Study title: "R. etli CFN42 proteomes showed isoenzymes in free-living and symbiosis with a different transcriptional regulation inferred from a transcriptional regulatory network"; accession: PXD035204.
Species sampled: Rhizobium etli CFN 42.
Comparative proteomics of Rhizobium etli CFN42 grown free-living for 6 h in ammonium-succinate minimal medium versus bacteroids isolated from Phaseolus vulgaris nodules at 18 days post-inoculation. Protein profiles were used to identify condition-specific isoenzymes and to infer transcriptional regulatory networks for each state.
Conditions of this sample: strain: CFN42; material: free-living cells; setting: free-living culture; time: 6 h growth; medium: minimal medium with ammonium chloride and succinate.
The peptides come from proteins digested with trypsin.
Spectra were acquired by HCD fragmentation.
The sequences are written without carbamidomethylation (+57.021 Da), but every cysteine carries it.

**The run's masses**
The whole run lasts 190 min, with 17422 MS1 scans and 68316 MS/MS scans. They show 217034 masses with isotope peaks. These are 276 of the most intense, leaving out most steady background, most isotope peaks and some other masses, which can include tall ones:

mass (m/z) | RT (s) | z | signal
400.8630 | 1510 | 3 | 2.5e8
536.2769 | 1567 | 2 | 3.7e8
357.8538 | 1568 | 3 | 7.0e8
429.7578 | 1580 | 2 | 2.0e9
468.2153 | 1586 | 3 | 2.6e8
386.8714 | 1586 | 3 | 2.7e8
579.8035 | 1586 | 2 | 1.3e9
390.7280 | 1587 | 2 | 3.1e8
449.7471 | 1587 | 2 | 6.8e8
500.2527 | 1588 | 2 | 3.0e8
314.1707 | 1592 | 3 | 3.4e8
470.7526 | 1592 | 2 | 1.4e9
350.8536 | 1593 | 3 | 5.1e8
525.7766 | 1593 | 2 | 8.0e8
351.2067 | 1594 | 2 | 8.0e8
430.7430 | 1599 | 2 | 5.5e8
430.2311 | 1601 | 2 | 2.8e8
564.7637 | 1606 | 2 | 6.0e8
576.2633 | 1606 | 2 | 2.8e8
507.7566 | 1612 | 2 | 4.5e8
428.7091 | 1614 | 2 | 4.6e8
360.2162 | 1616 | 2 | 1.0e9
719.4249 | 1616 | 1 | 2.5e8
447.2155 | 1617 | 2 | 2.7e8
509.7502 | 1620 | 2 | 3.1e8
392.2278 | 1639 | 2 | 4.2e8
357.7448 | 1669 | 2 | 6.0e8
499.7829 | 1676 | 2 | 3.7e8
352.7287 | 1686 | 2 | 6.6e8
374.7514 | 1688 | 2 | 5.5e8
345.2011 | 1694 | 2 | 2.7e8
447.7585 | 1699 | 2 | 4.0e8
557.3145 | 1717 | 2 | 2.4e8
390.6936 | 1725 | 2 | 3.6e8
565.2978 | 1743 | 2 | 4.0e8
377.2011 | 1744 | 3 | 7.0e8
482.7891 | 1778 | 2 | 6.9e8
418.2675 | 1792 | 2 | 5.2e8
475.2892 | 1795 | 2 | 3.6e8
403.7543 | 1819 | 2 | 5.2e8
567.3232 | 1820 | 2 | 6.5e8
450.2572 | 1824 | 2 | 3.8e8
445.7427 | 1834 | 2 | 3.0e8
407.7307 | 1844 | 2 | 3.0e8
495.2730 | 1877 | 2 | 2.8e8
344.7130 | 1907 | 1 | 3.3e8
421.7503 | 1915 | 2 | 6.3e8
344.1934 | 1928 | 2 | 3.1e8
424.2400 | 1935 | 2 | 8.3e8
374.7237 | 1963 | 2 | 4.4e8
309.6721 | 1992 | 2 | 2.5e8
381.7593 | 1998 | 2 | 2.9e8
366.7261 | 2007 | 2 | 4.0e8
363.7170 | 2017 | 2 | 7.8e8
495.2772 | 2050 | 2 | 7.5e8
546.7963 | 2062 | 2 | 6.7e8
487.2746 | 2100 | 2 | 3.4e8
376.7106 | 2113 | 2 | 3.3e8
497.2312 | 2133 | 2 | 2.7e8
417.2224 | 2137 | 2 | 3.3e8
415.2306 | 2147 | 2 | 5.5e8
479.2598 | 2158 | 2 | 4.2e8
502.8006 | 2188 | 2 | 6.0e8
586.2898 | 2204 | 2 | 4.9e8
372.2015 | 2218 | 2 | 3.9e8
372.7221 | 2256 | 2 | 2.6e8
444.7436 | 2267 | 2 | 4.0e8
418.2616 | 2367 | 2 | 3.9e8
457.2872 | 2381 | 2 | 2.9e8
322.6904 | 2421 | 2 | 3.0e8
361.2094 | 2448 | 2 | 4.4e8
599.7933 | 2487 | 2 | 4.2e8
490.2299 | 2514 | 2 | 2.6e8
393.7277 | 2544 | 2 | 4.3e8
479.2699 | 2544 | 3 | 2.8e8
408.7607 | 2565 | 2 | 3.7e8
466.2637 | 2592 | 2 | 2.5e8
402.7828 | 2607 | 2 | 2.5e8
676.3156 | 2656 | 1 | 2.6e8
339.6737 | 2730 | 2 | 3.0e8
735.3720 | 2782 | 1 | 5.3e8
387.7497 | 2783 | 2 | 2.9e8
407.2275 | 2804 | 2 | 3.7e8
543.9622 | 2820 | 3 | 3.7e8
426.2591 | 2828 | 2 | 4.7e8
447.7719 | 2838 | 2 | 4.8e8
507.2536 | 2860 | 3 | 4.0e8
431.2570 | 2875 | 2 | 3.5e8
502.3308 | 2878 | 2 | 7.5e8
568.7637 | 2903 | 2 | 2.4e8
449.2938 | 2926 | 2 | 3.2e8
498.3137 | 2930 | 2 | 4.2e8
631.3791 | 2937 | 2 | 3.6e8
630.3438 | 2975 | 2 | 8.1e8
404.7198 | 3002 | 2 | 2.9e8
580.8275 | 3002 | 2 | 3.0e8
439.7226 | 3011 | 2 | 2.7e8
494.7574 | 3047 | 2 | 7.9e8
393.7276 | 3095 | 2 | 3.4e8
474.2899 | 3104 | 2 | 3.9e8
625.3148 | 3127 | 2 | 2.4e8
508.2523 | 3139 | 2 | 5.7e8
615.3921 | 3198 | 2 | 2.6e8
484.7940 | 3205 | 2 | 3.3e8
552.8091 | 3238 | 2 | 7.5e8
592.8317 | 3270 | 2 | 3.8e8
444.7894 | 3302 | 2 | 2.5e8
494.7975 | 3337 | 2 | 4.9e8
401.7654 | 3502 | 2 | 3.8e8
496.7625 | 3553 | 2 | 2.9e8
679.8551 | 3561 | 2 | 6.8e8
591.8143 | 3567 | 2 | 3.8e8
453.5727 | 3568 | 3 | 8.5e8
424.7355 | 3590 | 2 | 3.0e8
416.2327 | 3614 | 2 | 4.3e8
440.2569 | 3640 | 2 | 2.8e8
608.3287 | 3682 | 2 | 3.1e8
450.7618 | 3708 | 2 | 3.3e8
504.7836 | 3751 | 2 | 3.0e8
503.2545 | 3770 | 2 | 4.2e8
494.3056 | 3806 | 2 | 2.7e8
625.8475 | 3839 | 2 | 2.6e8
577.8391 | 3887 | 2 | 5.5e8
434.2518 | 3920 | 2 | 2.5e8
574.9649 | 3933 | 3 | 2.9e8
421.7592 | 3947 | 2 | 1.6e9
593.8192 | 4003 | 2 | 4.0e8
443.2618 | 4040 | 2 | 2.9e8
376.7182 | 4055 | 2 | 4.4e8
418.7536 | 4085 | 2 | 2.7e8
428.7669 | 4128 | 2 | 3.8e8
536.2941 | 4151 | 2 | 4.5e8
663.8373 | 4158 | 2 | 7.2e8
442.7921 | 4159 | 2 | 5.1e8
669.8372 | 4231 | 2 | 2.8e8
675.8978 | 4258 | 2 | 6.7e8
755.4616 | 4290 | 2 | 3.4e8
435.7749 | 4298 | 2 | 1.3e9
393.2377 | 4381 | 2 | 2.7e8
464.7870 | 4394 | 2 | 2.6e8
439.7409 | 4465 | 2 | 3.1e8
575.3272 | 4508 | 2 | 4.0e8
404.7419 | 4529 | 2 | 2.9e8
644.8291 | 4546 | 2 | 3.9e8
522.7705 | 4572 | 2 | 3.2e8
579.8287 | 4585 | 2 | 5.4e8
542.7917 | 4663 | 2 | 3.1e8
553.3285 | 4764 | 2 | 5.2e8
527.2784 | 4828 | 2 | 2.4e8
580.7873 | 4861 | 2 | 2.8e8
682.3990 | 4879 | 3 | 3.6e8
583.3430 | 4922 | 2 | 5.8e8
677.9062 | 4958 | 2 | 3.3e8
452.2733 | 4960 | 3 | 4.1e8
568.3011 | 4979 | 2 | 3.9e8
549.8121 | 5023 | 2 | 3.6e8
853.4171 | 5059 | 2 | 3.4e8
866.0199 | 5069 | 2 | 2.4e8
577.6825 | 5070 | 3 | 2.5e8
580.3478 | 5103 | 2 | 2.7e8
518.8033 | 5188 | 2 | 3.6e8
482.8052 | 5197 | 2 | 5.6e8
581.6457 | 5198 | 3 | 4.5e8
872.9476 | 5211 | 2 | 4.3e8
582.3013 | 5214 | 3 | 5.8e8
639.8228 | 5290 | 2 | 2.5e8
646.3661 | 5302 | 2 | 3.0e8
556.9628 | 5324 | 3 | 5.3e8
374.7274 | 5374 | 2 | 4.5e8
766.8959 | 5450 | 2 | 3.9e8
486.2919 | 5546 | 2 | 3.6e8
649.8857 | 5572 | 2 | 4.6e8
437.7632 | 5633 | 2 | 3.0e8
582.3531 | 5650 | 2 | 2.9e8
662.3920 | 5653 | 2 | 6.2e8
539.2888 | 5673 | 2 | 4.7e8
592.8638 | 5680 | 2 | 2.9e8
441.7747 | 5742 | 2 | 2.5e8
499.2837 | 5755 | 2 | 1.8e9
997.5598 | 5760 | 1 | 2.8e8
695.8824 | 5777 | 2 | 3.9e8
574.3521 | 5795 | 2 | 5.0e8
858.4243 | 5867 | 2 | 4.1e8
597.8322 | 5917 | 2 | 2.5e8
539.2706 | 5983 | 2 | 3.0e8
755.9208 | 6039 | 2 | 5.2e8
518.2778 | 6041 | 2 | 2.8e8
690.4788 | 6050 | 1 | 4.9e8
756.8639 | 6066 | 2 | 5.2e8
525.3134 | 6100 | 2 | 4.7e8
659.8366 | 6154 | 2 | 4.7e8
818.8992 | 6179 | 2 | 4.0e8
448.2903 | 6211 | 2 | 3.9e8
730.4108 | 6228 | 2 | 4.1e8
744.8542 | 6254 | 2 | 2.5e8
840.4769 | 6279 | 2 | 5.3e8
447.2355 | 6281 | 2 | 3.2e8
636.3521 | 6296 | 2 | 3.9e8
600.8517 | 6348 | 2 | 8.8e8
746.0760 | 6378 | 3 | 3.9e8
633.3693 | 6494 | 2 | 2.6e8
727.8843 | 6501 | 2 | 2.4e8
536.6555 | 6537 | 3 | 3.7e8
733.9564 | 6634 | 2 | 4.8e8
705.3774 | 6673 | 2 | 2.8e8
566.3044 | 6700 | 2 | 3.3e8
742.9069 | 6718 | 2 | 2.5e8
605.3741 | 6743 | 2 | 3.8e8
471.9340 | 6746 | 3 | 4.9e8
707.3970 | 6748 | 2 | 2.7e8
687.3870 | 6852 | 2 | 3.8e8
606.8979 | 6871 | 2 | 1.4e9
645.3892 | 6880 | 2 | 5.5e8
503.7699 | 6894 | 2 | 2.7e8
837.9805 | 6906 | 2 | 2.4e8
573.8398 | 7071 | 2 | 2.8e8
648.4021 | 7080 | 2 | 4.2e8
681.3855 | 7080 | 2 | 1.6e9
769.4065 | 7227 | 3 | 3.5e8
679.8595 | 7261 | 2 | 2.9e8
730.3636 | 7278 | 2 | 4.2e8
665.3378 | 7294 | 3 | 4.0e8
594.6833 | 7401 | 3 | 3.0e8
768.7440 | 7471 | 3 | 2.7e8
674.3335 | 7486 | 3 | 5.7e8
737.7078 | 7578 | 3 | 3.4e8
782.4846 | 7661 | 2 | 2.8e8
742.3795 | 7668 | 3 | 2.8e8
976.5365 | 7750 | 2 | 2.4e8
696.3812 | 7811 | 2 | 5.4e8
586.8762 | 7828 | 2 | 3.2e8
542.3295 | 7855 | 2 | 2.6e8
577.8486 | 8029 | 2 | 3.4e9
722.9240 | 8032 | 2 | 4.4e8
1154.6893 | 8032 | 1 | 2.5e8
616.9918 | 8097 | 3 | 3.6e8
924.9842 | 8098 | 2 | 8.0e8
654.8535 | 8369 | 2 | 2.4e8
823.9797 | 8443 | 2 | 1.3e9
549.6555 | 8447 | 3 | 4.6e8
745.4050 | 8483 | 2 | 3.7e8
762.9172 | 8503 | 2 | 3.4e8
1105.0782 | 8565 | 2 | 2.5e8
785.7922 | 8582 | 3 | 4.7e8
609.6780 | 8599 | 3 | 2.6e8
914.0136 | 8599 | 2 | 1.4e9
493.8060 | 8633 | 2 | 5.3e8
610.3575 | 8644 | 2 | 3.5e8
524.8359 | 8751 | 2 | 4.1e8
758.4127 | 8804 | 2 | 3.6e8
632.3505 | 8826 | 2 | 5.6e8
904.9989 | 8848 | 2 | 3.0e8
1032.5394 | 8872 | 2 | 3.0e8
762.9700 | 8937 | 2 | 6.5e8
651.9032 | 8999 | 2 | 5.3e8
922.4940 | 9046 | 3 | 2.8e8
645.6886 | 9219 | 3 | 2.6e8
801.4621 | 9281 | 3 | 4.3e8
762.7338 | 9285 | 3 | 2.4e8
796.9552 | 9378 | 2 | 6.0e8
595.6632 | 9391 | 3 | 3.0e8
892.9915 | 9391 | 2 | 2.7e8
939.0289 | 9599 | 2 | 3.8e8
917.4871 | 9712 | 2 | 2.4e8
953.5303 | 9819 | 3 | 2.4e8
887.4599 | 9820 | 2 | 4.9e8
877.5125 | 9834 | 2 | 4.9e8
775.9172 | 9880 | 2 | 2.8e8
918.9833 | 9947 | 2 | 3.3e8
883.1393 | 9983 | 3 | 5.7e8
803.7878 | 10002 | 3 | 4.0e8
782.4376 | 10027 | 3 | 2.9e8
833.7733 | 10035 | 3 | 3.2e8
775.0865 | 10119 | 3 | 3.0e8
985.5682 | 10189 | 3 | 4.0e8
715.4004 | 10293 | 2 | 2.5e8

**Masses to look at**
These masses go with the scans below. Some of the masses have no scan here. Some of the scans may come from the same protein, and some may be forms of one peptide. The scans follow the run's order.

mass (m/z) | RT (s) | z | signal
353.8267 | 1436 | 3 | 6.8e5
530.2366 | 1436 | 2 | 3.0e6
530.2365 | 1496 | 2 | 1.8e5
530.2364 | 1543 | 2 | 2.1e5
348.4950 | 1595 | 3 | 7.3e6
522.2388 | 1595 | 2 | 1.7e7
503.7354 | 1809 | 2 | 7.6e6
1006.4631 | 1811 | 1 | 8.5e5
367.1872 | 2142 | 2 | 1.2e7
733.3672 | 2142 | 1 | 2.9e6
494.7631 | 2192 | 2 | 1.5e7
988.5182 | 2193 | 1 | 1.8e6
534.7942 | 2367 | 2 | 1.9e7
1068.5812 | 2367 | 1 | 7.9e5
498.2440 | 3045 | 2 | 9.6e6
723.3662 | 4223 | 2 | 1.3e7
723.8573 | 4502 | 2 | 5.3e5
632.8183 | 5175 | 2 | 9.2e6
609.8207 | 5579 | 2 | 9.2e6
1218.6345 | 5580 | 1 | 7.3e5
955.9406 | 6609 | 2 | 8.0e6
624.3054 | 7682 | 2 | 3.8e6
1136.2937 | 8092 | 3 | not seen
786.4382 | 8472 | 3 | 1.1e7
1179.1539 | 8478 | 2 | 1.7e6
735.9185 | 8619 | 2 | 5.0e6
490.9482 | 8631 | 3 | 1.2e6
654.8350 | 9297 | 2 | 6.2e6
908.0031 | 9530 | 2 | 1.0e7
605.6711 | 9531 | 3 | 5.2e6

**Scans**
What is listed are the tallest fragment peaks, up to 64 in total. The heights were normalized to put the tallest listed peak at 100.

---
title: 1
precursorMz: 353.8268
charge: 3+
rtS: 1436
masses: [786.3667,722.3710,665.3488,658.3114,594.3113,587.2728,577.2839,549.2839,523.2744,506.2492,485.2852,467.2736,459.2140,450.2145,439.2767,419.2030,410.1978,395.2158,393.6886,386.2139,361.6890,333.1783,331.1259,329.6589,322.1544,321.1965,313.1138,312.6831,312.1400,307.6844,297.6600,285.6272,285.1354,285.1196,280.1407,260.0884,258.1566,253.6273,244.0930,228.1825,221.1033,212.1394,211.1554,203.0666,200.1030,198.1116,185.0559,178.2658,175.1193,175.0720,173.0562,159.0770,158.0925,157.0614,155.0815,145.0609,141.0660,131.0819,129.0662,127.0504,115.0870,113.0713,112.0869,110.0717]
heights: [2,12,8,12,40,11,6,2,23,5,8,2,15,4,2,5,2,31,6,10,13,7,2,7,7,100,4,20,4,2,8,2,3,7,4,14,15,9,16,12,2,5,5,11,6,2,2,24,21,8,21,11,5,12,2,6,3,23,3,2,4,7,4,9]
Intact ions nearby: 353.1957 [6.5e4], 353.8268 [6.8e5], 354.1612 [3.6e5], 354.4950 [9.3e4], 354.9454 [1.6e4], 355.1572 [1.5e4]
Plausible peptides: {"ASDGAAQHM(+15.99)R": "very high"}
Ions assigned:
175.12	y1+
322.15	y2+
459.21	y3+
587.27	y4+
658.31	y5+
329.66	y5++
786.37	y7+
393.69	y7++
159.08	b2+
331.13	b4+
158.09	y1-NH3+
258.16	y2-CH4SO+
395.22	y3-CH4SO+
523.27	y4-CH4SO+
285.63	y4-NH3++
594.31	y5-CH4SO+
297.66	y5-CH4SO++
665.35	y6-CH4SO+
722.37	y7-CH4SO+
361.69	y7-CH4SO++
141.07	b2-H2O+
313.11	b4-H2O+
131.08	a2+
200.10	internal GAA
244.09	internal DGA
260.09	internal SDG
110.07	immonium H
112.09	immonium R-NH3

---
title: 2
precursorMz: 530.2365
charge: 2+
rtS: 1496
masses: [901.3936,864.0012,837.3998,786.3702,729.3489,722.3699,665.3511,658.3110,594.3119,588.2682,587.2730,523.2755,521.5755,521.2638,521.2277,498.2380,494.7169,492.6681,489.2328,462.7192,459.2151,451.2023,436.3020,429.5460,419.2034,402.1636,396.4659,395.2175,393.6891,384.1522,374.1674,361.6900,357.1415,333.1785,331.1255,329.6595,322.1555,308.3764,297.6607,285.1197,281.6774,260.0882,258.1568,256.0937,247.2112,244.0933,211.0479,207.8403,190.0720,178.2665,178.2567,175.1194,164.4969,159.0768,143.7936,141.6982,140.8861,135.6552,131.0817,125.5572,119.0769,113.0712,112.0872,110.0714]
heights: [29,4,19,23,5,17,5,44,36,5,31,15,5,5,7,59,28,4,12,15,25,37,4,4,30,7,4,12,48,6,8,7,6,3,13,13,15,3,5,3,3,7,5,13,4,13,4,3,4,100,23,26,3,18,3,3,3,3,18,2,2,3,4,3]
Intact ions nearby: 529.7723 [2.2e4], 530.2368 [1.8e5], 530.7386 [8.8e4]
The same neutral mass as scan 1, at another charge. Recurring here: scan 1's y1+, y2+, y3+, y4+, y5+, y5++, y7+ and y7++.
Plausible peptides: {"ASDGAAQHM(+15.99)R": "very high"}
Ions assigned:
175.12	y1+
322.16	y2+
459.22	y3+
587.27	y4+
658.31	y5+
329.66	y5++
729.35	y6+
786.37	y7+
393.69	y7++
901.39	y8+
451.20	y8++
494.72	y9++
159.08	b2+
331.13	b4+
402.16	b5+
258.16	y2-CH4SO+
395.22	y3-CH4SO+
523.28	y4-CH4SO+
594.31	y5-CH4SO+
297.66	y5-CH4SO++
665.35	y6-CH4SO+
722.37	y7-CH4SO+
361.69	y7-CH4SO++
837.40	y8-CH4SO+
419.20	y8-CH4SO++
462.72	y9-CH4SO++
256.09	b3-H2O+
384.15	b5-H2O+
131.08	a2+
374.17	a5+
498.24	parent-CH4SO++
521.23	parent-H2O++
244.09	internal DGA
260.09	internal SDG
110.07	immonium H
112.09	immonium R-NH3

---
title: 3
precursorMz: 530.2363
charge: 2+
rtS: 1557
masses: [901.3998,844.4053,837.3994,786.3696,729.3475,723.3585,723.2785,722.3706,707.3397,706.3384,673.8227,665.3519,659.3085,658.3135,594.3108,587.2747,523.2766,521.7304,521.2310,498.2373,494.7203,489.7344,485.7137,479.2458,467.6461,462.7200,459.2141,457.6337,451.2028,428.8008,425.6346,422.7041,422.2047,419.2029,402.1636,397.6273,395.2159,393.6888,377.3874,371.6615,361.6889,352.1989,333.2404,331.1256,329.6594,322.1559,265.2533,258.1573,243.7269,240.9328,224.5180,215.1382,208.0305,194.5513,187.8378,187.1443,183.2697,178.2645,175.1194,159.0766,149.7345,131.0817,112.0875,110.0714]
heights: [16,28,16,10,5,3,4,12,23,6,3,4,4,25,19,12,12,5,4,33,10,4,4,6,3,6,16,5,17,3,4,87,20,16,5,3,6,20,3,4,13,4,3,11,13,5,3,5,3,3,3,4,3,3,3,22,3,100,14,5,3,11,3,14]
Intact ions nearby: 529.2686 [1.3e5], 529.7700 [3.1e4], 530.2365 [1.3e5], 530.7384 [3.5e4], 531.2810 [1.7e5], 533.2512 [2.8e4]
Same precursor as scan 2. Shared peaks include that scan's y5+, y5++, y6+, y7+, y7++, y8+, y8++ and y9++.
Plausible peptides: {"ASDGAAQHM(+15.99)R": "very high"}
Ions assigned:
175.12	y1+
322.16	y2+
459.21	y3+
587.27	y4+
658.31	y5+
329.66	y5++
729.35	y6+
786.37	y7+
393.69	y7++
901.40	y8+
451.20	y8++
494.72	y9++
159.08	b2+
331.13	b4+
402.16	b5+
258.16	y2-CH4SO+
395.22	y3-CH4SO+
523.28	y4-CH4SO+
594.31	y5-CH4SO+
665.35	y6-CH4SO+
722.37	y7-CH4SO+
361.69	y7-CH4SO++
837.40	y8-CH4SO+
419.20	y8-CH4SO++
462.72	y9-CH4SO++
485.71	y9-H2O++
131.08	a2+
498.24	parent-CH4SO++
521.23	parent-H2O++
110.07	immonium H
112.09	immonium R-NH3

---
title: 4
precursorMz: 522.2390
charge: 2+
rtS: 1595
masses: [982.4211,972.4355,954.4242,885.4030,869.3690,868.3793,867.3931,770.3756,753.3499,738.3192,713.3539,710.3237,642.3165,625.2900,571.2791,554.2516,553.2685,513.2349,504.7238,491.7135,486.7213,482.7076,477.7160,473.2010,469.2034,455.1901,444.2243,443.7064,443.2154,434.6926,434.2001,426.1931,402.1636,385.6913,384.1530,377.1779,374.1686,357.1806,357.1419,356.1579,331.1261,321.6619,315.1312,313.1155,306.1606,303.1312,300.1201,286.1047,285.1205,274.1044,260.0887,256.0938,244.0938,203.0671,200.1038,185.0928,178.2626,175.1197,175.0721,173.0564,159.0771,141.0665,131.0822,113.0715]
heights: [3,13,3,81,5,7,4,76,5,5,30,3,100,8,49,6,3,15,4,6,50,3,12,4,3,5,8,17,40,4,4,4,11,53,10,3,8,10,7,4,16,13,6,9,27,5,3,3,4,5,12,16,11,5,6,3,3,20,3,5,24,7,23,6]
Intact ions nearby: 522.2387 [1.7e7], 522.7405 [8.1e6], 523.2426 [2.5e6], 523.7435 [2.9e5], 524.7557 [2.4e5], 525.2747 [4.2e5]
Against scan 3, the neutral mass is about 15.99 Da lighter. Shared peaks include that scan's b2+, b4+, b5+ and y1+. Moved by the same mass, divided by the ion's charge: that scan's y2+ to 306.16, y3+ to 443.22, y4+ to 571.28, y5+ to 642.32, y5++ to 321.66.
Plausible peptides: {"ASDGAAQHMR": "very high"}
Ions assigned:
175.12	y1+
306.16	y2+
443.22	y3+
571.28	y4+
642.32	y5+
321.66	y5++
713.35	y6+
357.18	y6++
770.38	y7+
385.69	y7++
885.40	y8+
972.44	y9+
486.72	y9++
159.08	b2+
274.10	b3+
331.13	b4+
402.16	b5+
473.20	b6+
738.32	b8+
426.19	y3-NH3+
553.27	y4-H2O+
554.25	y4-NH3+
625.29	y5-NH3+
753.35	y7-NH3+
377.18	y7-NH3++
867.39	y8-H2O+
868.38	y8-NH3+
434.20	y8-H2O++
434.69	y8-NH3++
954.42	y9-H2O+
477.72	y9-H2O++
141.07	b2-H2O+
256.09	b3-H2O+
313.12	b4-H2O+
384.15	b5-H2O+
455.19	b6-H2O+
131.08	a2+
303.13	a4+
374.17	a5+
710.32	a8+
513.23	parent-H2O++
173.06	internal DG
175.07	internal SD-CO
200.10	internal AQ
203.07	internal SD
244.09	internal DGA
260.09	internal SDG
315.13	internal DGAA

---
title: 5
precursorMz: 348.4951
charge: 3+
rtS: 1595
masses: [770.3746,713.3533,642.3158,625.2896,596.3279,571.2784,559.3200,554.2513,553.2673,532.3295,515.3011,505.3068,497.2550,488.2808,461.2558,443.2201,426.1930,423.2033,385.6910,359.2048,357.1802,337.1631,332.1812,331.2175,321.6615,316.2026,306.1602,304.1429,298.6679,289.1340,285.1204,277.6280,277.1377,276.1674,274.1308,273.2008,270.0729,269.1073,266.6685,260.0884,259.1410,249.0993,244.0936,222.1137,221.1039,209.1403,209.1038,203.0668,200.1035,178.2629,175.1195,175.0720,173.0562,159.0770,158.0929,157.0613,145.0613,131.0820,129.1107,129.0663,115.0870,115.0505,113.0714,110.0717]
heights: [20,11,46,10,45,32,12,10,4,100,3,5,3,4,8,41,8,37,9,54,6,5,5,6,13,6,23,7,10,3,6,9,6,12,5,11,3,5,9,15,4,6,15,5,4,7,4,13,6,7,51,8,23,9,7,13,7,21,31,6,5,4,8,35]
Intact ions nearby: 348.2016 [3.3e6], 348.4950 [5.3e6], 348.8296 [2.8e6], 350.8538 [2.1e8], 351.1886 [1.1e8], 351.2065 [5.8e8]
Same neutral mass as scan 4, at another charge and at about the same time. The peaks in common include scan 4's y3+, y4+, y5+, y5++, y6+, y6++, y7+ and y7++.
Plausible peptides: {"ASDGAAQHMR": "very high"}
Ions assigned:
175.12	y1+
306.16	y2+
443.22	y3+
222.11	y3++
571.28	y4+
642.32	y5+
321.66	y5++
713.35	y6+
357.18	y6++
770.37	y7+
385.69	y7++
159.08	b2+
158.09	y1-NH3+
289.13	y2-NH3+
426.19	y3-NH3+
553.27	y4-H2O+
554.25	y4-NH3+
277.63	y4-NH3++
625.29	y5-NH3+
131.08	a2+
200.10	internal GAA
244.09	internal DGA
260.09	internal SDG
337.16	internal AQH
110.07	immonium H

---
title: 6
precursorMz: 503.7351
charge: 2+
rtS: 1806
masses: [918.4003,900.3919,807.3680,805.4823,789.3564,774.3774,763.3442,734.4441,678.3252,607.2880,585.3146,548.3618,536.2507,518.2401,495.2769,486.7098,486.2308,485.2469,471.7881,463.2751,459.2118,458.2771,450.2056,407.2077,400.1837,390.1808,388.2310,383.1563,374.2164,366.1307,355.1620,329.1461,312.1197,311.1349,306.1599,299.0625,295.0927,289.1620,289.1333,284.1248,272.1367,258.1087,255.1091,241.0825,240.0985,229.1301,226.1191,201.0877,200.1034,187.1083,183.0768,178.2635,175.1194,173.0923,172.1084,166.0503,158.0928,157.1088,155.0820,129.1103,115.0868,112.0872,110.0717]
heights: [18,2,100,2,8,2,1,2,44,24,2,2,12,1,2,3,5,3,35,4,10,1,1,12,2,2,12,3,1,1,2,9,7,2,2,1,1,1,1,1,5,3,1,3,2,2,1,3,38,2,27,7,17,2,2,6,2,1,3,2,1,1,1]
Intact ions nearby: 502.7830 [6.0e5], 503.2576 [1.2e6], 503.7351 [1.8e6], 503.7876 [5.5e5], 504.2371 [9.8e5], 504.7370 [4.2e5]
Plausible peptides: {"AQEAAETMR": "very high"}
Ions assigned:
175.12	y1+
306.16	y2+
407.21	y3+
536.25	y4+
607.29	y5+
678.33	y6+
807.37	y7+
200.10	b2+
329.15	b3+
400.18	b4+
157.11	y1-H2O+
158.09	y1-NH3+
289.13	y2-NH3+
390.18	y3-NH3+
518.24	y4-H2O+
789.36	y7-H2O+
918.40	y8-NH3+
459.21	y8-H2O++
183.08	b2-NH3+
311.13	b3-H2O+
312.12	b3-NH3+
383.16	b4-NH3+
172.11	a2+
173.09	internal EA-CO
201.09	internal EA
240.10	internal QE-H2O
258.11	internal QE
112.09	immonium R-NH3

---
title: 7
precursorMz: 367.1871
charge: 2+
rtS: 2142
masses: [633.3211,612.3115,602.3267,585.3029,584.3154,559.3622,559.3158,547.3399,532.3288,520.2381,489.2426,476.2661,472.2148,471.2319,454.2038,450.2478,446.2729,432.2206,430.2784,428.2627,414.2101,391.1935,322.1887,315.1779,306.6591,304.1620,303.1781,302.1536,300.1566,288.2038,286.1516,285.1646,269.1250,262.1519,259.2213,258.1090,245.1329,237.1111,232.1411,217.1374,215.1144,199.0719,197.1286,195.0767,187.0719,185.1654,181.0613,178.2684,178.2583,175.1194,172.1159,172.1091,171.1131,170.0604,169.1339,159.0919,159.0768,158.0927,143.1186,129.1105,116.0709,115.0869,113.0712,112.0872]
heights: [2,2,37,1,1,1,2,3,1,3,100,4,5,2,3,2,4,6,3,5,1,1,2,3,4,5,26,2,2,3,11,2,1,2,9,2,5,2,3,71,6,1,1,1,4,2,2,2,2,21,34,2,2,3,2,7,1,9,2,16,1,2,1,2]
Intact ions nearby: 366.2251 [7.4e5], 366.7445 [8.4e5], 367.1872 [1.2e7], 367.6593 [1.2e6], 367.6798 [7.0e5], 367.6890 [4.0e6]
Plausible peptides: {"MLGEAGR": "very high"}
Ions assigned:
175.12	y1+
232.14	y2+
303.18	y3+
432.22	y4+
489.24	y5+
602.33	y6+
245.13	b2+
302.15	b3+
158.09	y1-NH3+
215.11	y2-NH3+
286.15	y3-NH3+
414.21	y4-H2O+
471.23	y5-H2O+
472.21	y5-NH3+
584.32	y6-H2O+
585.30	y6-NH3+
217.14	a2+
143.12	internal LG-CO
159.08	internal GE-CO
171.11	internal LG
187.07	internal GE
258.11	internal GEA
300.16	internal LGE
112.09	immonium R-NH3

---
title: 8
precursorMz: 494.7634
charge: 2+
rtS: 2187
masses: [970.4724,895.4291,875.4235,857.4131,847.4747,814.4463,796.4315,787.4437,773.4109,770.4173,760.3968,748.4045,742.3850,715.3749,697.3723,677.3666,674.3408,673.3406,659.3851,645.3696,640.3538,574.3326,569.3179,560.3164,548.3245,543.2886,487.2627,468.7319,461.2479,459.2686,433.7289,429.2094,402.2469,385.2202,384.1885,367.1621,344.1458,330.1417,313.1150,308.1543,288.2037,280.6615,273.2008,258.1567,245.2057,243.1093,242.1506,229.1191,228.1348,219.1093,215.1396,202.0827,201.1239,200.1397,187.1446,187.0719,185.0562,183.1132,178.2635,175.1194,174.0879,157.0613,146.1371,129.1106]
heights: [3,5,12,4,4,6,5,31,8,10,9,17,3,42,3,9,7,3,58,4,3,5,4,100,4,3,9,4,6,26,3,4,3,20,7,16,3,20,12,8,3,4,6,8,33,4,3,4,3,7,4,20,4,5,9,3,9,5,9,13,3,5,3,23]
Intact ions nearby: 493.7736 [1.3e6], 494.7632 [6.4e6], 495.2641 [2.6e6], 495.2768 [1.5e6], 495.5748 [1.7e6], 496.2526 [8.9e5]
Plausible peptides: {"SNQVTGNLR": "very high"}
Ions assigned:
175.12	y1+
288.20	y2+
402.25	y3+
459.27	y4+
560.32	y5+
280.66	y5++
659.39	y6+
787.44	y7+
202.08	b2+
330.14	b3+
429.21	b4+
385.22	y3-NH3+
543.29	y5-NH3+
770.42	y7-NH3+
185.06	b2-NH3+
313.12	b3-NH3+
174.09	a2+
183.11	internal VT-H2O
200.14	internal QV-CO
201.12	internal VT
228.13	internal QV
243.11	internal NQ

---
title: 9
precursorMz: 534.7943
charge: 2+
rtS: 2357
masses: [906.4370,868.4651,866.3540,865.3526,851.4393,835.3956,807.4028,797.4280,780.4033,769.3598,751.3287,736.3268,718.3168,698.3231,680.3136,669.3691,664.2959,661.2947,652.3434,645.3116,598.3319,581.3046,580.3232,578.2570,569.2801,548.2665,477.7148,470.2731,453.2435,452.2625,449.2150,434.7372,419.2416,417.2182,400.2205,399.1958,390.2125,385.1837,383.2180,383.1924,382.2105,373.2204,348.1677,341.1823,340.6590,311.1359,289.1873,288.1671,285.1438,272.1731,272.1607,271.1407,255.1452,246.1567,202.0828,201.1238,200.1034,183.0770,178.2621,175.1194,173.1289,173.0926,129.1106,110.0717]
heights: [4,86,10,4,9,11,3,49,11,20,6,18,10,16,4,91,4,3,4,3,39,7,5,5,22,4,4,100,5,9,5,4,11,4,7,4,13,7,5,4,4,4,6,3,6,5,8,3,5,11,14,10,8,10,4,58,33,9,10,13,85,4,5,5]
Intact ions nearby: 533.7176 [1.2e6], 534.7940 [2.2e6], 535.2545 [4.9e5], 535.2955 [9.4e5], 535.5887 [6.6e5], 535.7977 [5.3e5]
Plausible peptides: {"SLAQAQPTPR": "very high"}
Ions assigned:
175.12	y1+
272.17	y2+
373.22	y3+
470.27	y4+
598.33	y5+
669.37	y6+
868.47	y8+
434.74	y8++
201.12	b2+
272.16	b3+
400.22	b4+
255.15	y2-NH3+
452.26	y4-H2O+
580.32	y5-H2O+
652.34	y6-NH3+
390.21	y7-H2O++
851.44	y8-NH3+
382.21	b4-H2O+
383.19	b4-NH3+
453.24	b5-H2O+
581.30	b6-H2O+
173.13	a2+
200.10	internal AQ
271.14	internal AQA

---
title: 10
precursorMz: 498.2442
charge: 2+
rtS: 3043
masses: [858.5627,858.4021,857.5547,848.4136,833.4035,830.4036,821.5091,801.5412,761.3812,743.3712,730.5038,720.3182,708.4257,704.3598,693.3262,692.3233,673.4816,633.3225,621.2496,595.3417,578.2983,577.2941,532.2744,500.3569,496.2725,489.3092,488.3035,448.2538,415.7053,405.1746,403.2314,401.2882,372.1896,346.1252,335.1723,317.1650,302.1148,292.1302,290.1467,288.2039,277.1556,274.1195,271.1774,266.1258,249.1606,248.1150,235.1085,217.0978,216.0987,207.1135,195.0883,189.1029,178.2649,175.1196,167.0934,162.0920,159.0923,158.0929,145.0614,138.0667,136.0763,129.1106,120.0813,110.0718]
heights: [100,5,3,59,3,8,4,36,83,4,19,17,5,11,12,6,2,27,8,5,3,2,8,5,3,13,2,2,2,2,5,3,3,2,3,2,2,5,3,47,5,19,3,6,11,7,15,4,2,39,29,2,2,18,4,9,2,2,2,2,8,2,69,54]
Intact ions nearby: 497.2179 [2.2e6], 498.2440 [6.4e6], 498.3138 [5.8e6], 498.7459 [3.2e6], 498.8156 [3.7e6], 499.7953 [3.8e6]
Plausible peptides: {"FSGATEDIR": "very high"}
Ions assigned:
175.12	y1+
288.20	y2+
403.23	y3+
532.27	y4+
633.32	y5+
317.17	y5++
704.36	y6+
761.38	y7+
848.41	y8+
235.11	b2+
292.13	b3+
158.09	y1-NH3+
271.18	y2-NH3+
743.37	y7-H2O+
372.19	y7-H2O++
830.40	y8-H2O+
415.71	y8-H2O++
217.10	b2-H2O+
274.12	b3-H2O+
207.11	a2+
145.06	internal SG
216.10	internal SGA
346.13	internal TED
120.08	immonium F
Probably mixed in: YLVTDDDR [z=2] - b2+ 277.16, y2+ 290.15, y3+ 405.17, y5+ 621.25, y6+ 720.32, y7+ 833.40

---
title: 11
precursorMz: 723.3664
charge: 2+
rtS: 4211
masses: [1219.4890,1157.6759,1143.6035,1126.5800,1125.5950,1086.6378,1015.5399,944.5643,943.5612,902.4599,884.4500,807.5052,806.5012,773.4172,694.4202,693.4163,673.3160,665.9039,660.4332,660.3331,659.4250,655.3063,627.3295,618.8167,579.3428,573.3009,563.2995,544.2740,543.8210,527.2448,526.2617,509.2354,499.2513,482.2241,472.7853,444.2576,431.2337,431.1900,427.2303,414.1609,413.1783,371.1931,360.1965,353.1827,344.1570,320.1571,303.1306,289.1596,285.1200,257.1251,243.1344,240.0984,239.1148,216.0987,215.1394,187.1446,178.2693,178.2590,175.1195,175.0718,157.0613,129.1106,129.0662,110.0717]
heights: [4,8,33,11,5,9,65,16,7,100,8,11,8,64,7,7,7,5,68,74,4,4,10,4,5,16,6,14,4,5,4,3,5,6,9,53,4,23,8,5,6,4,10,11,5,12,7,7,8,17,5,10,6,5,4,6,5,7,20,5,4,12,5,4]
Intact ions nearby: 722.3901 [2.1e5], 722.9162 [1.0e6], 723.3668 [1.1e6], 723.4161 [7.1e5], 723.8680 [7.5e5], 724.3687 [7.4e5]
Plausible peptides: {"SSQQLEISEPTAR": "very high"}
Ions assigned:
175.12	y1+
444.26	y4+
573.30	y5+
660.33	y6+
773.42	y7+
902.46	y8+
1015.54	y9+
1143.60	y10+
175.07	b2+
303.13	b3+
431.19	b4+
544.27	b5+
673.32	b6+
427.23	y4-NH3+
884.45	y8-H2O+
1125.60	y10-H2O+
1126.58	y10-NH3+
563.30	y10-H2O++
627.33	y11-H2O++
157.06	b2-H2O+
285.12	b3-H2O+
413.18	b4-H2O+
414.16	b4-NH3+
526.26	b5-H2O+
527.24	b5-NH3+
655.31	b6-H2O+
215.14	internal LE-CO
216.10	internal SQ
243.13	internal LE
257.13	internal QQ
344.16	internal SQQ
353.18	internal QLE-H2O
371.19	internal QLE
499.25	internal QQLE

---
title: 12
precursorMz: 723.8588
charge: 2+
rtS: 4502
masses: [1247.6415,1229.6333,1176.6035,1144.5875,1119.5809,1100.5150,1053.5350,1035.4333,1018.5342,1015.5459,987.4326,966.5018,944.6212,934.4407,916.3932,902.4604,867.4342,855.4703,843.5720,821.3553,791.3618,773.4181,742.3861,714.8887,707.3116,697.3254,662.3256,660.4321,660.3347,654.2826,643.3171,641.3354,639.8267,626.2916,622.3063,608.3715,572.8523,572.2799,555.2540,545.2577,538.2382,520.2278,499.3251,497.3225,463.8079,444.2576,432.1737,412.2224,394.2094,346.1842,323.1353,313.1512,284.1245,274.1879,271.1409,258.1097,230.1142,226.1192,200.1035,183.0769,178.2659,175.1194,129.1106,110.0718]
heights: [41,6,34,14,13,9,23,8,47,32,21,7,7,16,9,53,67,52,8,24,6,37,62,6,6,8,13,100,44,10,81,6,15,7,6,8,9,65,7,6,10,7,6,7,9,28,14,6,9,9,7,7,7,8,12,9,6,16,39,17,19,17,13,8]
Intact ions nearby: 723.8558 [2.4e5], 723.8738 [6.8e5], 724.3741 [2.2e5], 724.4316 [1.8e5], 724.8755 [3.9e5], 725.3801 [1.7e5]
Compared with scan 11, the neutral mass is about 0.98 Da heavier. The peaks in common include scan 11's y1+, y4+, y6+, y7+, y8+ and y9+. Shifted by that mass: that scan's b4+ to 432.17, b5+ to 545.26, y10+ to 1144.59.
Plausible peptides: {"SSQQ(+0.98)LEISEPTAR": "high"}
Ions assigned:
175.12	y1+
444.26	y4+
660.33	y6+
773.42	y7+
902.46	y8+
1015.55	y9+
1144.59	y10+
432.17	b4+
545.26	b5+
1100.52	b10+

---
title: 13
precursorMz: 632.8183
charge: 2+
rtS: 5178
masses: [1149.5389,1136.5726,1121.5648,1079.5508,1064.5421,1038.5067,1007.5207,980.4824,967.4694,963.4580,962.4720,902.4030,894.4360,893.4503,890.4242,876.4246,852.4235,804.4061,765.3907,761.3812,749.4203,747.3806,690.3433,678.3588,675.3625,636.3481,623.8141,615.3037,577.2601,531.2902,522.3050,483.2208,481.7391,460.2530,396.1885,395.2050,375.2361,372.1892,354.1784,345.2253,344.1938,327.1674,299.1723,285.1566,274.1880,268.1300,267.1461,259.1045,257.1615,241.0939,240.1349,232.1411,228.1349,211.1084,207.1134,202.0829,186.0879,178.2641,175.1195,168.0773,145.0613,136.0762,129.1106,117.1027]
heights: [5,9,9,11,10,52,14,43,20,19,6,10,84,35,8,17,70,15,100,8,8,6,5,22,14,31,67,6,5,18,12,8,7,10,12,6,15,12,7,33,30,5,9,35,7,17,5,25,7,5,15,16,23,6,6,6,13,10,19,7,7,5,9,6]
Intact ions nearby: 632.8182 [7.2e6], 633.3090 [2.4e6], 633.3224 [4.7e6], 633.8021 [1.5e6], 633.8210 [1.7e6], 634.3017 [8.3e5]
Plausible peptides: {"QGVQSSFADIGR": "very high"}
Ions assigned:
175.12	y1+
232.14	y2+
345.23	y3+
460.25	y4+
531.29	y5+
678.36	y6+
765.39	y7+
852.42	y8+
980.48	y9+
1079.55	y10+
1136.57	y11+
186.09	b2+
285.16	b3+
747.38	y7-H2O+
962.47	y9-H2O+
963.46	y9-NH3+
481.74	y9-H2O++
168.08	b2-H2O+
267.15	b3-H2O+
268.13	b3-NH3+
395.21	b4-H2O+
396.19	b4-NH3+
483.22	b5-NH3+
902.40	b9-H2O+
257.16	a3+
623.81	parent-H2O++
228.13	internal VQ
372.19	internal GVQS

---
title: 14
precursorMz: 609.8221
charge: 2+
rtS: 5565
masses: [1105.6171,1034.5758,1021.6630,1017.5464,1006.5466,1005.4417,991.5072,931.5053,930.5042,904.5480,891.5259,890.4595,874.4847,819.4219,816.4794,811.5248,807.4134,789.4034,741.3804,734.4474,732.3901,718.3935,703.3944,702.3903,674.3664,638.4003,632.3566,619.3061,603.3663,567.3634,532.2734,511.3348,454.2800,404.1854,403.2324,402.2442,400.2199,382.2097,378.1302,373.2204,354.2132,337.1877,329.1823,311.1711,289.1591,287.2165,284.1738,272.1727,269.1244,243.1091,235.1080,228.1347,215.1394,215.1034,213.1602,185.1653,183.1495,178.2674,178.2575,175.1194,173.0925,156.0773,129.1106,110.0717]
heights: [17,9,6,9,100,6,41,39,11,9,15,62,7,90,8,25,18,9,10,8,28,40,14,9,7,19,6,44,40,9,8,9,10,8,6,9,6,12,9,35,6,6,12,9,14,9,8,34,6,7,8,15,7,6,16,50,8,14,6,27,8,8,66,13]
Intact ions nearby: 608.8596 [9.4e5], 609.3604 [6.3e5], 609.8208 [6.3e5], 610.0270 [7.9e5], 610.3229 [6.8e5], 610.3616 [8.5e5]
Plausible peptides: {"GGLTASLSEVER": "very high"}
Ions assigned:
175.12	y1+
403.23	y3+
532.27	y4+
619.31	y5+
732.39	y6+
819.42	y7+
890.46	y8+
991.51	y9+
228.13	b3+
329.18	b4+
400.22	b5+
311.17	b4-H2O+
382.21	b5-H2O+

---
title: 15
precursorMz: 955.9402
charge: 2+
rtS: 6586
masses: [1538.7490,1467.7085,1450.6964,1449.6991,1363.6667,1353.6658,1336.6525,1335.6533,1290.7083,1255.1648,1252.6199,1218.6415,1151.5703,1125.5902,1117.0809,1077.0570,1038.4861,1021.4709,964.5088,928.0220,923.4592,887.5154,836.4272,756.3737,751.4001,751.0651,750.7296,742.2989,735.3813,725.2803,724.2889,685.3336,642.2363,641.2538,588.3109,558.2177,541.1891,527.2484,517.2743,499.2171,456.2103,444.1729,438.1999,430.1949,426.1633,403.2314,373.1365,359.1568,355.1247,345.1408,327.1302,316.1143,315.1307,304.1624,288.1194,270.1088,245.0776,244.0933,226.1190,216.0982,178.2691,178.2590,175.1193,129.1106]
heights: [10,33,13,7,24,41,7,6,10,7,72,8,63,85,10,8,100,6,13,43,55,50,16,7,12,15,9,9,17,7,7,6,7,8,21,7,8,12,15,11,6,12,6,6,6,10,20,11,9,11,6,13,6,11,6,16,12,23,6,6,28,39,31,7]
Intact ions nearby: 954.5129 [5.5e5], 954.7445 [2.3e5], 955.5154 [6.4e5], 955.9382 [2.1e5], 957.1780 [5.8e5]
Plausible peptides: {"AGDEANTTIDSTFANVER": "very high"}
Ions assigned:
175.12	y1+
304.16	y2+
403.23	y3+
517.27	y4+
588.31	y5+
735.38	y6+
836.43	y7+
923.46	y8+
1038.49	y9+
1151.57	y10+
1252.62	y11+
1353.67	y12+
1467.71	y13+
1538.75	y14+
244.09	b3+
373.14	b4+
444.17	b5+
558.22	b6+
1335.65	y12-H2O+
1336.65	y12-NH3+
1449.70	y13-H2O+
1450.70	y13-NH3+
355.12	b4-H2O+
426.16	b5-H2O+
541.19	b6-NH3+
641.25	b7-H2O+
642.24	b7-NH3+
742.30	b8-H2O+
216.10	a3+
345.14	a4+
245.08	internal DE
315.13	internal EAN
316.11	internal DEA

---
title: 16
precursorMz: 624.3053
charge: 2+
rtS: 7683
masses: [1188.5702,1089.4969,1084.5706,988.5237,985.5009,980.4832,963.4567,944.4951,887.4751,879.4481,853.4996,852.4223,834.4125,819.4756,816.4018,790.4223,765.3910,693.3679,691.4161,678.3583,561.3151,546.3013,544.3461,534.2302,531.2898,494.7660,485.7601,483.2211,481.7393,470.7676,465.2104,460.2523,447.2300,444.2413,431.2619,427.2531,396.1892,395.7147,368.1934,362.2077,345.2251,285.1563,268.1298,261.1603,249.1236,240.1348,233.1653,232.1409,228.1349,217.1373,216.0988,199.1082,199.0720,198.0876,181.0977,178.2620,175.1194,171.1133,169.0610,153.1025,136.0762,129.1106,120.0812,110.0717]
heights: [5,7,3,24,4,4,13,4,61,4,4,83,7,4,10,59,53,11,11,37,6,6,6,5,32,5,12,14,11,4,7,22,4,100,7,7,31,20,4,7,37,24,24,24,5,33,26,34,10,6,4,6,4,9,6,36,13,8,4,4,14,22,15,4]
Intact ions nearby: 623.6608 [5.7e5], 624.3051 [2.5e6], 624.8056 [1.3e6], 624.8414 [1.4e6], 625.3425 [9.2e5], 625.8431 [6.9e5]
Relative to scan 13, this peptide measures about 17.03 Da lighter. Recurring here: scan 13's y2+, y3+, y4+, y5+, y6+, y7+, y8+ and y9+. Moved by the same mass: scan 13's b2+ to 169.06, b3+ to 268.13.
Plausible peptides: {"(-17.03)-QGVQSSFADIGR": "very high"}
Ions assigned:
175.12	y1+
232.14	y2+
345.23	y3+
460.25	y4+
531.29	y5+
678.36	y6+
765.39	y7+
852.42	y8+
980.48	y9+
169.06	b2+
268.13	b3+
396.19	b4+
483.22	b5+
834.41	y8-H2O+
963.46	y9-NH3+
481.74	y9-H2O++
465.21	b5-H2O+
240.13	a3+
368.19	a4+
171.11	internal IG
198.09	internal QS-H2O
216.10	internal QS
228.13	internal VQ
285.16	internal GVQ
120.08	immonium F
Probably mixed in: LFTPPFVNSAR [z=2] - b2+ 261.16, b3+ 362.21, y4+ 447.23, y5+ 546.30, y6+ 693.37, y7+ 790.42, y8+ 887.48, y9+ 988.52

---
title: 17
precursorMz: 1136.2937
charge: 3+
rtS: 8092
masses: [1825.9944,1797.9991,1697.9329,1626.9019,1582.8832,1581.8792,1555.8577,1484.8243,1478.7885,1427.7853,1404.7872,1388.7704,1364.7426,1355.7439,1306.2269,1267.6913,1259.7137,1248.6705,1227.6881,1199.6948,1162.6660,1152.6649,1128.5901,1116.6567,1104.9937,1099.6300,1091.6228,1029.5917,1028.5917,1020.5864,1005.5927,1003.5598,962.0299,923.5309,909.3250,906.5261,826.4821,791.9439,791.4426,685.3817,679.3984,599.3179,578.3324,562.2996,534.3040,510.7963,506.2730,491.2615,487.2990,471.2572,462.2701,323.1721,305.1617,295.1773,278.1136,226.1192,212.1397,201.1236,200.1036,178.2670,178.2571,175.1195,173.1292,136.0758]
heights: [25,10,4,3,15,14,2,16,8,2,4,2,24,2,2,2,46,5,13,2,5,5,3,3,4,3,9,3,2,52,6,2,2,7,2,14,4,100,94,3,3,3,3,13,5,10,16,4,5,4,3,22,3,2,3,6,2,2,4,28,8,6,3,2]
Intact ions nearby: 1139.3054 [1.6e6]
Plausible peptides: {"SLAQAQPTPRPTPPIAAQPPQPAAPPPIEAAGLR": "very high"}
Ions assigned:
175.12	y1+
487.30	y5+
826.48	y8+
923.53	y9+
462.27	y9++
1020.59	y10+
510.80	y10++
1091.62	y11+
1162.67	y12+
1259.71	y13+
1484.82	y15+
1581.88	y16+
791.44	y16++
1404.79	y28++
201.12	b2+
471.26	b5+
599.32	b6+
1248.67	b12+
1555.86	b15+
1626.90	b16+
1697.93	b17+
1825.99	b18+
962.03	b19++
1003.56	y10-NH3+
685.38	y14-H2O++
173.13	a2+
1798.00	a18+
200.10	internal AQ
226.12	internal QP
323.17	internal QPP
491.26	internal PPQPA
562.30	internal PPQPAA
578.33	internal PPIAAQ
791.94	y16++ 13C
1582.88	y16+ 13C

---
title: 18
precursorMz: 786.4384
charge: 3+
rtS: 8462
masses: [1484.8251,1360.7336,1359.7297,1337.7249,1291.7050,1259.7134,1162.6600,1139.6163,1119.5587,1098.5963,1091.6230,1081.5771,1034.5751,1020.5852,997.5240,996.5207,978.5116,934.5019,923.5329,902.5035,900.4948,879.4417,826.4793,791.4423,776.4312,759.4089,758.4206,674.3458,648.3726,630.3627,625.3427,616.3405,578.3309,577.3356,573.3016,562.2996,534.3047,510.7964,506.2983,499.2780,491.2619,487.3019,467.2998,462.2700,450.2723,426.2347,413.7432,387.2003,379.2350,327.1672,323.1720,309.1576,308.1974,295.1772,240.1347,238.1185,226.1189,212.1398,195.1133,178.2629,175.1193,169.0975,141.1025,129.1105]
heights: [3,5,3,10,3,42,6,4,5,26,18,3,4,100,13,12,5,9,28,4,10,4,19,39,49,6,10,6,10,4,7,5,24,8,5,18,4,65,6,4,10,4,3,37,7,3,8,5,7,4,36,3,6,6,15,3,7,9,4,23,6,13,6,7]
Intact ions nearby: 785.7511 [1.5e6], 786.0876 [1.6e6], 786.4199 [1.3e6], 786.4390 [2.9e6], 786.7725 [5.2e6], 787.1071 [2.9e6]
Against scan 17, the neutral mass is about 1049.57 Da lighter. Recurring here: scan 17's y9++, y10+, y10++, y11+, y12+, y13+, y15+ and y16++. Moved by the same mass: that scan's b15+ to 506.30 (b5+ here), b16+ to 577.34 (b6+ here), b17+ to 648.37 (b7+ here), b18+ to 776.43 (b8+ here).
Plausible peptides: {"PTPPIAAQPPQPAAPPPIEAAGLR": "very high"}
Ions assigned:
175.12	y1+
487.30	y5+
616.34	y6+
826.48	y8+
413.74	y8++
923.53	y9+
462.27	y9++
1020.59	y10+
510.80	y10++
1091.62	y11+
1162.66	y12+
1259.71	y13+
630.36	y13++
1484.83	y15+
791.44	y16++
506.30	b5+
577.34	b6+
648.37	b7+
776.43	b8+
1098.60	b11+
1337.72	b14+
758.42	b8-H2O+
759.41	b8-NH3+
1081.58	b11-NH3+
141.10	internal PA-CO
169.10	internal PA
195.11	internal PP
226.12	internal QP
240.13	internal PAA
308.20	internal PPI
323.17	internal QPP
379.24	internal PPIA
450.27	internal PPIAA
491.26	internal PPQPA
562.30	internal PPQPAA
578.33	internal PPIAAQ

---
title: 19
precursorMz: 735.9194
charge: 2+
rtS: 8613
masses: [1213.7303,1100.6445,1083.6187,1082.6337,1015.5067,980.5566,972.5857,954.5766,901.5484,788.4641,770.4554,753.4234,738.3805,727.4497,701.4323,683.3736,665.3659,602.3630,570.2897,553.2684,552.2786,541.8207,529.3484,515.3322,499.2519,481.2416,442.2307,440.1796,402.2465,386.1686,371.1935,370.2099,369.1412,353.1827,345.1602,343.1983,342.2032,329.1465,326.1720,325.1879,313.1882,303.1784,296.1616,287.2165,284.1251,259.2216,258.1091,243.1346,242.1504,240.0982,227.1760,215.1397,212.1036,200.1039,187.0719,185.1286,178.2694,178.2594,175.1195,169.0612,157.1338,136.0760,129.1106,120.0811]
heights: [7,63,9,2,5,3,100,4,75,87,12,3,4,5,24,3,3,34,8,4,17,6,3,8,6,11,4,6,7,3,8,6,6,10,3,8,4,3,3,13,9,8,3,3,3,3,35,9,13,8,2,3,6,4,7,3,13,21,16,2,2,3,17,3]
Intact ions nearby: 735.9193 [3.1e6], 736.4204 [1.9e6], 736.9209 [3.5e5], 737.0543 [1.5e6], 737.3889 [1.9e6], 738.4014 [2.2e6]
Plausible peptides: {"EGALQALSVSLVQR": "very high"}
Ions assigned:
175.12	y1+
303.18	y2+
402.25	y3+
515.33	y4+
602.36	y5+
701.43	y6+
788.46	y7+
901.55	y8+
972.59	y9+
1100.64	y10+
1213.73	y11+
187.07	b2+
258.11	b3+
371.19	b4+
499.25	b5+
570.29	b6+
683.37	b7+
770.46	y7-H2O+
954.58	y9-H2O+
1082.63	y10-H2O+
1083.62	y10-NH3+
541.82	y10-H2O++
169.06	b2-H2O+
240.10	b3-H2O+
353.18	b4-H2O+
481.24	b5-H2O+
552.28	b6-H2O+
553.27	b6-NH3+
665.37	b7-H2O+
343.20	a4+
157.13	internal AL-CO
185.13	internal AL
200.10	internal QA
242.15	internal LQ
313.19	internal ALQ
370.21	internal GALQ

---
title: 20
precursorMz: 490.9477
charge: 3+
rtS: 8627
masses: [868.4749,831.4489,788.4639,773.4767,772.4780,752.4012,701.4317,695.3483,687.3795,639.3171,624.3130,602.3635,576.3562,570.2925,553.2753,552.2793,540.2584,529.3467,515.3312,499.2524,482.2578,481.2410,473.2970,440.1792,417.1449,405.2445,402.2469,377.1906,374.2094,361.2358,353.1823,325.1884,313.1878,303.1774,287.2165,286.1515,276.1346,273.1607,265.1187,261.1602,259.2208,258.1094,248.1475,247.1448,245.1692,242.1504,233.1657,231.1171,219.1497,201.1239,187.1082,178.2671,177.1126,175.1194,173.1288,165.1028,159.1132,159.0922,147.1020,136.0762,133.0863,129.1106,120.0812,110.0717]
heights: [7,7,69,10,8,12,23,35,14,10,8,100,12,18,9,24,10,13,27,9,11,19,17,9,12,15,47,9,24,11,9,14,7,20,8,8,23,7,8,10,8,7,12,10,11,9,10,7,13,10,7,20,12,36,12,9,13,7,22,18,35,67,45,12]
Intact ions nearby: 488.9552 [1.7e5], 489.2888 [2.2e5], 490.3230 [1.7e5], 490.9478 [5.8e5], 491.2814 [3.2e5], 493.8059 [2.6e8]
Same neutral mass as scan 19, in a different charge state and at about the same time. The peaks in common include that scan's b6+, y1+, y2+, y3+, y4+, y5+, y6+ and y7+.
Plausible peptides: {"EGALQALSVSLVQR": "very high"}
Ions assigned:
175.12	y1+
303.18	y2+
402.25	y3+
515.33	y4+
602.36	y5+
701.43	y6+
788.46	y7+
405.24	y11+++
258.11	b3+
499.25	b5+
570.29	b6+
286.15	y2-NH3+
353.18	b4-H2O+
481.24	b5-H2O+
552.28	b6-H2O+
752.40	b8-H2O+
242.15	internal GAL
313.19	internal ALQ

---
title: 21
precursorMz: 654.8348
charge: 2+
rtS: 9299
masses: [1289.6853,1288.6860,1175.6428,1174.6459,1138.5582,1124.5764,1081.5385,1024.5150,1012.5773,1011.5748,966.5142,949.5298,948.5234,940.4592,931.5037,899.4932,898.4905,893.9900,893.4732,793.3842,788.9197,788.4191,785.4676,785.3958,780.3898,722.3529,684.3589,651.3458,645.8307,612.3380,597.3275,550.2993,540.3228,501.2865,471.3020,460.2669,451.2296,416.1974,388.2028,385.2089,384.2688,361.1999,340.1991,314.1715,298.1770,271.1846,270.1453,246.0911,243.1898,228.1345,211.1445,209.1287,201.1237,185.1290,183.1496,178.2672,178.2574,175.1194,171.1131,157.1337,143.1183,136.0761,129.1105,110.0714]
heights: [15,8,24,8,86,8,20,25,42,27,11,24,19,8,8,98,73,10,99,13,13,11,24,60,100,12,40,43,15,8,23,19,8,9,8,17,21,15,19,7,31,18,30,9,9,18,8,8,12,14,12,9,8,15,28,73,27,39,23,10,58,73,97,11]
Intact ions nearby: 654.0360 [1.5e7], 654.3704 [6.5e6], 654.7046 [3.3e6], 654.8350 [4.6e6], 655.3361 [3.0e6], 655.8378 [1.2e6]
Plausible peptides: {"GLGGMIETVFER": "very high"}
Ions assigned:
175.12	y1+
451.23	y3+
550.30	y4+
651.35	y5+
780.39	y6+
893.47	y7+
1024.52	y8+
1081.54	y9+
1138.56	y10+
171.11	b2+
228.13	b3+
416.20	b5+
143.12	a2+
388.20	a5+
645.83	parent-H2O++
246.09	internal GGM

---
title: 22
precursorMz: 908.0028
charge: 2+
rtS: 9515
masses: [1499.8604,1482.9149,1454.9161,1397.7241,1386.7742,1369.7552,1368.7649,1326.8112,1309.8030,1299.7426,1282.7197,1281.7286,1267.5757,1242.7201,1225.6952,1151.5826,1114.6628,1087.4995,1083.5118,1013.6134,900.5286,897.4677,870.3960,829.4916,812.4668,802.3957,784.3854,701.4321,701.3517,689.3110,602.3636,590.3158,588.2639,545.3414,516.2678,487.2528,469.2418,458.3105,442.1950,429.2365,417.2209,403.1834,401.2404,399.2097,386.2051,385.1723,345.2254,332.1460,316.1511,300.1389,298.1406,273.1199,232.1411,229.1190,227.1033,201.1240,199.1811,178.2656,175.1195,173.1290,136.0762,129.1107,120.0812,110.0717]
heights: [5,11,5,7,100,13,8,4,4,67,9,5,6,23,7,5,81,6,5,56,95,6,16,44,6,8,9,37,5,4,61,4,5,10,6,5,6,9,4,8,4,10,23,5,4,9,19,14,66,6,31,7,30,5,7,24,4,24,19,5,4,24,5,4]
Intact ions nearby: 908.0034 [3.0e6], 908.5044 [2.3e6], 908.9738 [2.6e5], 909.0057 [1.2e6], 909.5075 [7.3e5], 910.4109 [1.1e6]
Plausible peptides: {"LSDISGQTLAQVGSIIGR": "very high"}
Ions assigned:
175.12	y1+
232.14	y2+
345.23	y3+
458.31	y4+
545.34	y5+
602.36	y6+
701.43	y7+
829.49	y8+
900.53	y9+
1013.61	y10+
1114.66	y11+
1242.72	y12+
1299.74	y13+
1386.77	y14+
1499.86	y15+
201.12	b2+
316.15	b3+
429.24	b4+
516.27	b5+
701.35	b7+
802.40	b8+
812.47	y8-NH3+
1225.70	y12-NH3+
1281.73	y13-H2O+
1282.72	y13-NH3+
1368.76	y14-H2O+
1369.76	y14-NH3+
298.14	b3-H2O+
784.39	b8-H2O+
897.47	b9-H2O+
173.13	a2+
401.24	a4+
229.12	internal DI
273.12	internal SGQ
386.21	internal ISGQ
403.18	internal SDIS

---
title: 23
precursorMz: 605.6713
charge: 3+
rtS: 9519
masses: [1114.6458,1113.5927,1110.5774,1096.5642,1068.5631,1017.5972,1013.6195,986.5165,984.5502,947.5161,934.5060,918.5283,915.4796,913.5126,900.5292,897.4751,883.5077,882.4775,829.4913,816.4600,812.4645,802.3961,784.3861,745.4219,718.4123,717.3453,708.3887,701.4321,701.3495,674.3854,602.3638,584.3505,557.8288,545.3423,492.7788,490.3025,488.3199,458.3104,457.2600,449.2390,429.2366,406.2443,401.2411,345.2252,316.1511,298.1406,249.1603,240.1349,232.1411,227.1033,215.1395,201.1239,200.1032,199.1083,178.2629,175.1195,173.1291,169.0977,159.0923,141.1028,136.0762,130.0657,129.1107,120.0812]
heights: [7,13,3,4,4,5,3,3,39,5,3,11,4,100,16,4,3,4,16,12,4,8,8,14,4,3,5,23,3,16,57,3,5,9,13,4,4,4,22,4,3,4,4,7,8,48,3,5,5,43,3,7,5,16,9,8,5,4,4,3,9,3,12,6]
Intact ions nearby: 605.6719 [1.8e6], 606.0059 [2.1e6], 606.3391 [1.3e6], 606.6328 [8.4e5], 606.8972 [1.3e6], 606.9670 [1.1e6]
Same neutral mass as scan 22, in a different charge state and at about the same time. The peaks in common include scan 22's y3+, y4+, y5+, y6+, y7+, y8+, y9+ and y10+.
Plausible peptides: {"LSDISGQTLAQVGSIIGR": "very high"}
Ions assigned:
175.12	y1+
232.14	y2+
345.23	y3+
458.31	y4+
545.34	y5+
602.36	y6+
701.43	y7+
829.49	y8+
900.53	y9+
1013.62	y10+
557.83	y11++
201.12	b2+
316.15	b3+
429.24	b4+
701.35	b7+
802.40	b8+
915.48	b9+
986.52	b10+
584.35	y6-H2O+
812.46	y8-NH3+
406.24	y8-H2O++
883.51	y9-NH3+
298.14	b3-H2O+
784.39	b8-H2O+
897.48	b9-H2O+
1096.56	b11-H2O+
173.13	a2+
401.24	a4+

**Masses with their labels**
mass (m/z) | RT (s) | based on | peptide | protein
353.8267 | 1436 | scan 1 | ASDGAAQHM(+15.99)R | Hypothetical conserved protein (Q2K7R6)
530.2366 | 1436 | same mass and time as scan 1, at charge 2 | ASDGAAQHM(+15.99)R | Hypothetical conserved protein (Q2K7R6)
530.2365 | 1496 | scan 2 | ASDGAAQHM(+15.99)R | Hypothetical conserved protein (Q2K7R6)
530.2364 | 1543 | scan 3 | ASDGAAQHM(+15.99)R | Hypothetical conserved protein (Q2K7R6)
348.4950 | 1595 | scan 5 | ASDGAAQHMR | Hypothetical conserved protein (Q2K7R6)
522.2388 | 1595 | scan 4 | ASDGAAQHMR | Hypothetical conserved protein (Q2K7R6)
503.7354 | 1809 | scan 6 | AQEAAETMR | Hypothetical conserved protein (Q2K7R6)
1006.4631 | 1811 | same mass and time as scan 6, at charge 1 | AQEAAETMR | Hypothetical conserved protein (Q2K7R6)
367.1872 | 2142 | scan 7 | MLGEAGR | Hypothetical conserved protein (Q2K7R6)
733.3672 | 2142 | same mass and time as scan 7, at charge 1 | MLGEAGR | Hypothetical conserved protein (Q2K7R6)
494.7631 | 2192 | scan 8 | SNQVTGNLR | Hypothetical conserved protein (Q2K7R6)
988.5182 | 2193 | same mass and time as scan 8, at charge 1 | SNQVTGNLR | Hypothetical conserved protein (Q2K7R6)
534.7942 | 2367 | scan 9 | SLAQAQPTPR | Hypothetical conserved protein (Q2K7R6)
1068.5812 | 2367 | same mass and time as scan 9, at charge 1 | SLAQAQPTPR | Hypothetical conserved protein (Q2K7R6)
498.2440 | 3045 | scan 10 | FSGATEDIR | Hypothetical conserved protein (Q2K7R6)
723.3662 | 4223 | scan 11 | SSQQLEISEPTAR | Hypothetical conserved protein (Q2K7R6)
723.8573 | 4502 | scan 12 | SSQQ(+0.98)LEISEPTAR | Hypothetical conserved protein (Q2K7R6)
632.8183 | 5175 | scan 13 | QGVQSSFADIGR | Hypothetical conserved protein (Q2K7R6)
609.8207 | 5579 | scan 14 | GGLTASLSEVER | Hypothetical conserved protein (Q2K7R6)
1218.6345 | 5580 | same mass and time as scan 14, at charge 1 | GGLTASLSEVER | Hypothetical conserved protein (Q2K7R6)
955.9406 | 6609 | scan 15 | AGDEANTTIDSTFANVER | Hypothetical conserved protein (Q2K7R6)
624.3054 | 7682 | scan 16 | (-17.03)-QGVQSSFADIGR | Hypothetical conserved protein (Q2K7R6)
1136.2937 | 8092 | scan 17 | SLAQAQPTPRPTPPIAAQPPQPAAPPPIEAAGLR | Hypothetical conserved protein (Q2K7R6)
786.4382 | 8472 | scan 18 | PTPPIAAQPPQPAAPPPIEAAGLR | Hypothetical conserved protein (Q2K7R6)
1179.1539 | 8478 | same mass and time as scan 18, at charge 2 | PTPPIAAQPPQPAAPPPIEAAGLR | Hypothetical conserved protein (Q2K7R6)
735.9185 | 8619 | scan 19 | EGALQALSVSLVQR | Hypothetical conserved protein (Q2K7R6)
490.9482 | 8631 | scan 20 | EGALQALSVSLVQR | Hypothetical conserved protein (Q2K7R6)
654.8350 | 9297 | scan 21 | GLGGMIETVFER | Hypothetical conserved protein (Q2K7R6)
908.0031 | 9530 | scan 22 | LSDISGQTLAQVGSIIGR | Hypothetical conserved protein (Q2K7R6)
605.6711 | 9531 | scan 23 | LSDISGQTLAQVGSIIGR | Hypothetical conserved protein (Q2K7R6)

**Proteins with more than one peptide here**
- Scans 1, 2, 3, 4, 5, 6, 7, 8, 9, 10, 11, 12, 13, 14, 15, 16, 17, 18, 19, 20, 21, 22 and 23: 15 peptides of Hypothetical conserved protein (RHE_CH02340, Q2K7R6). These scans cover residues 1821-1838, 1868-1881, 1891-1902, 1907-1927, 1936-1944, 1950-1967, 1978-2006, 2020-2028 and 2084-2130 of its 2324 residues.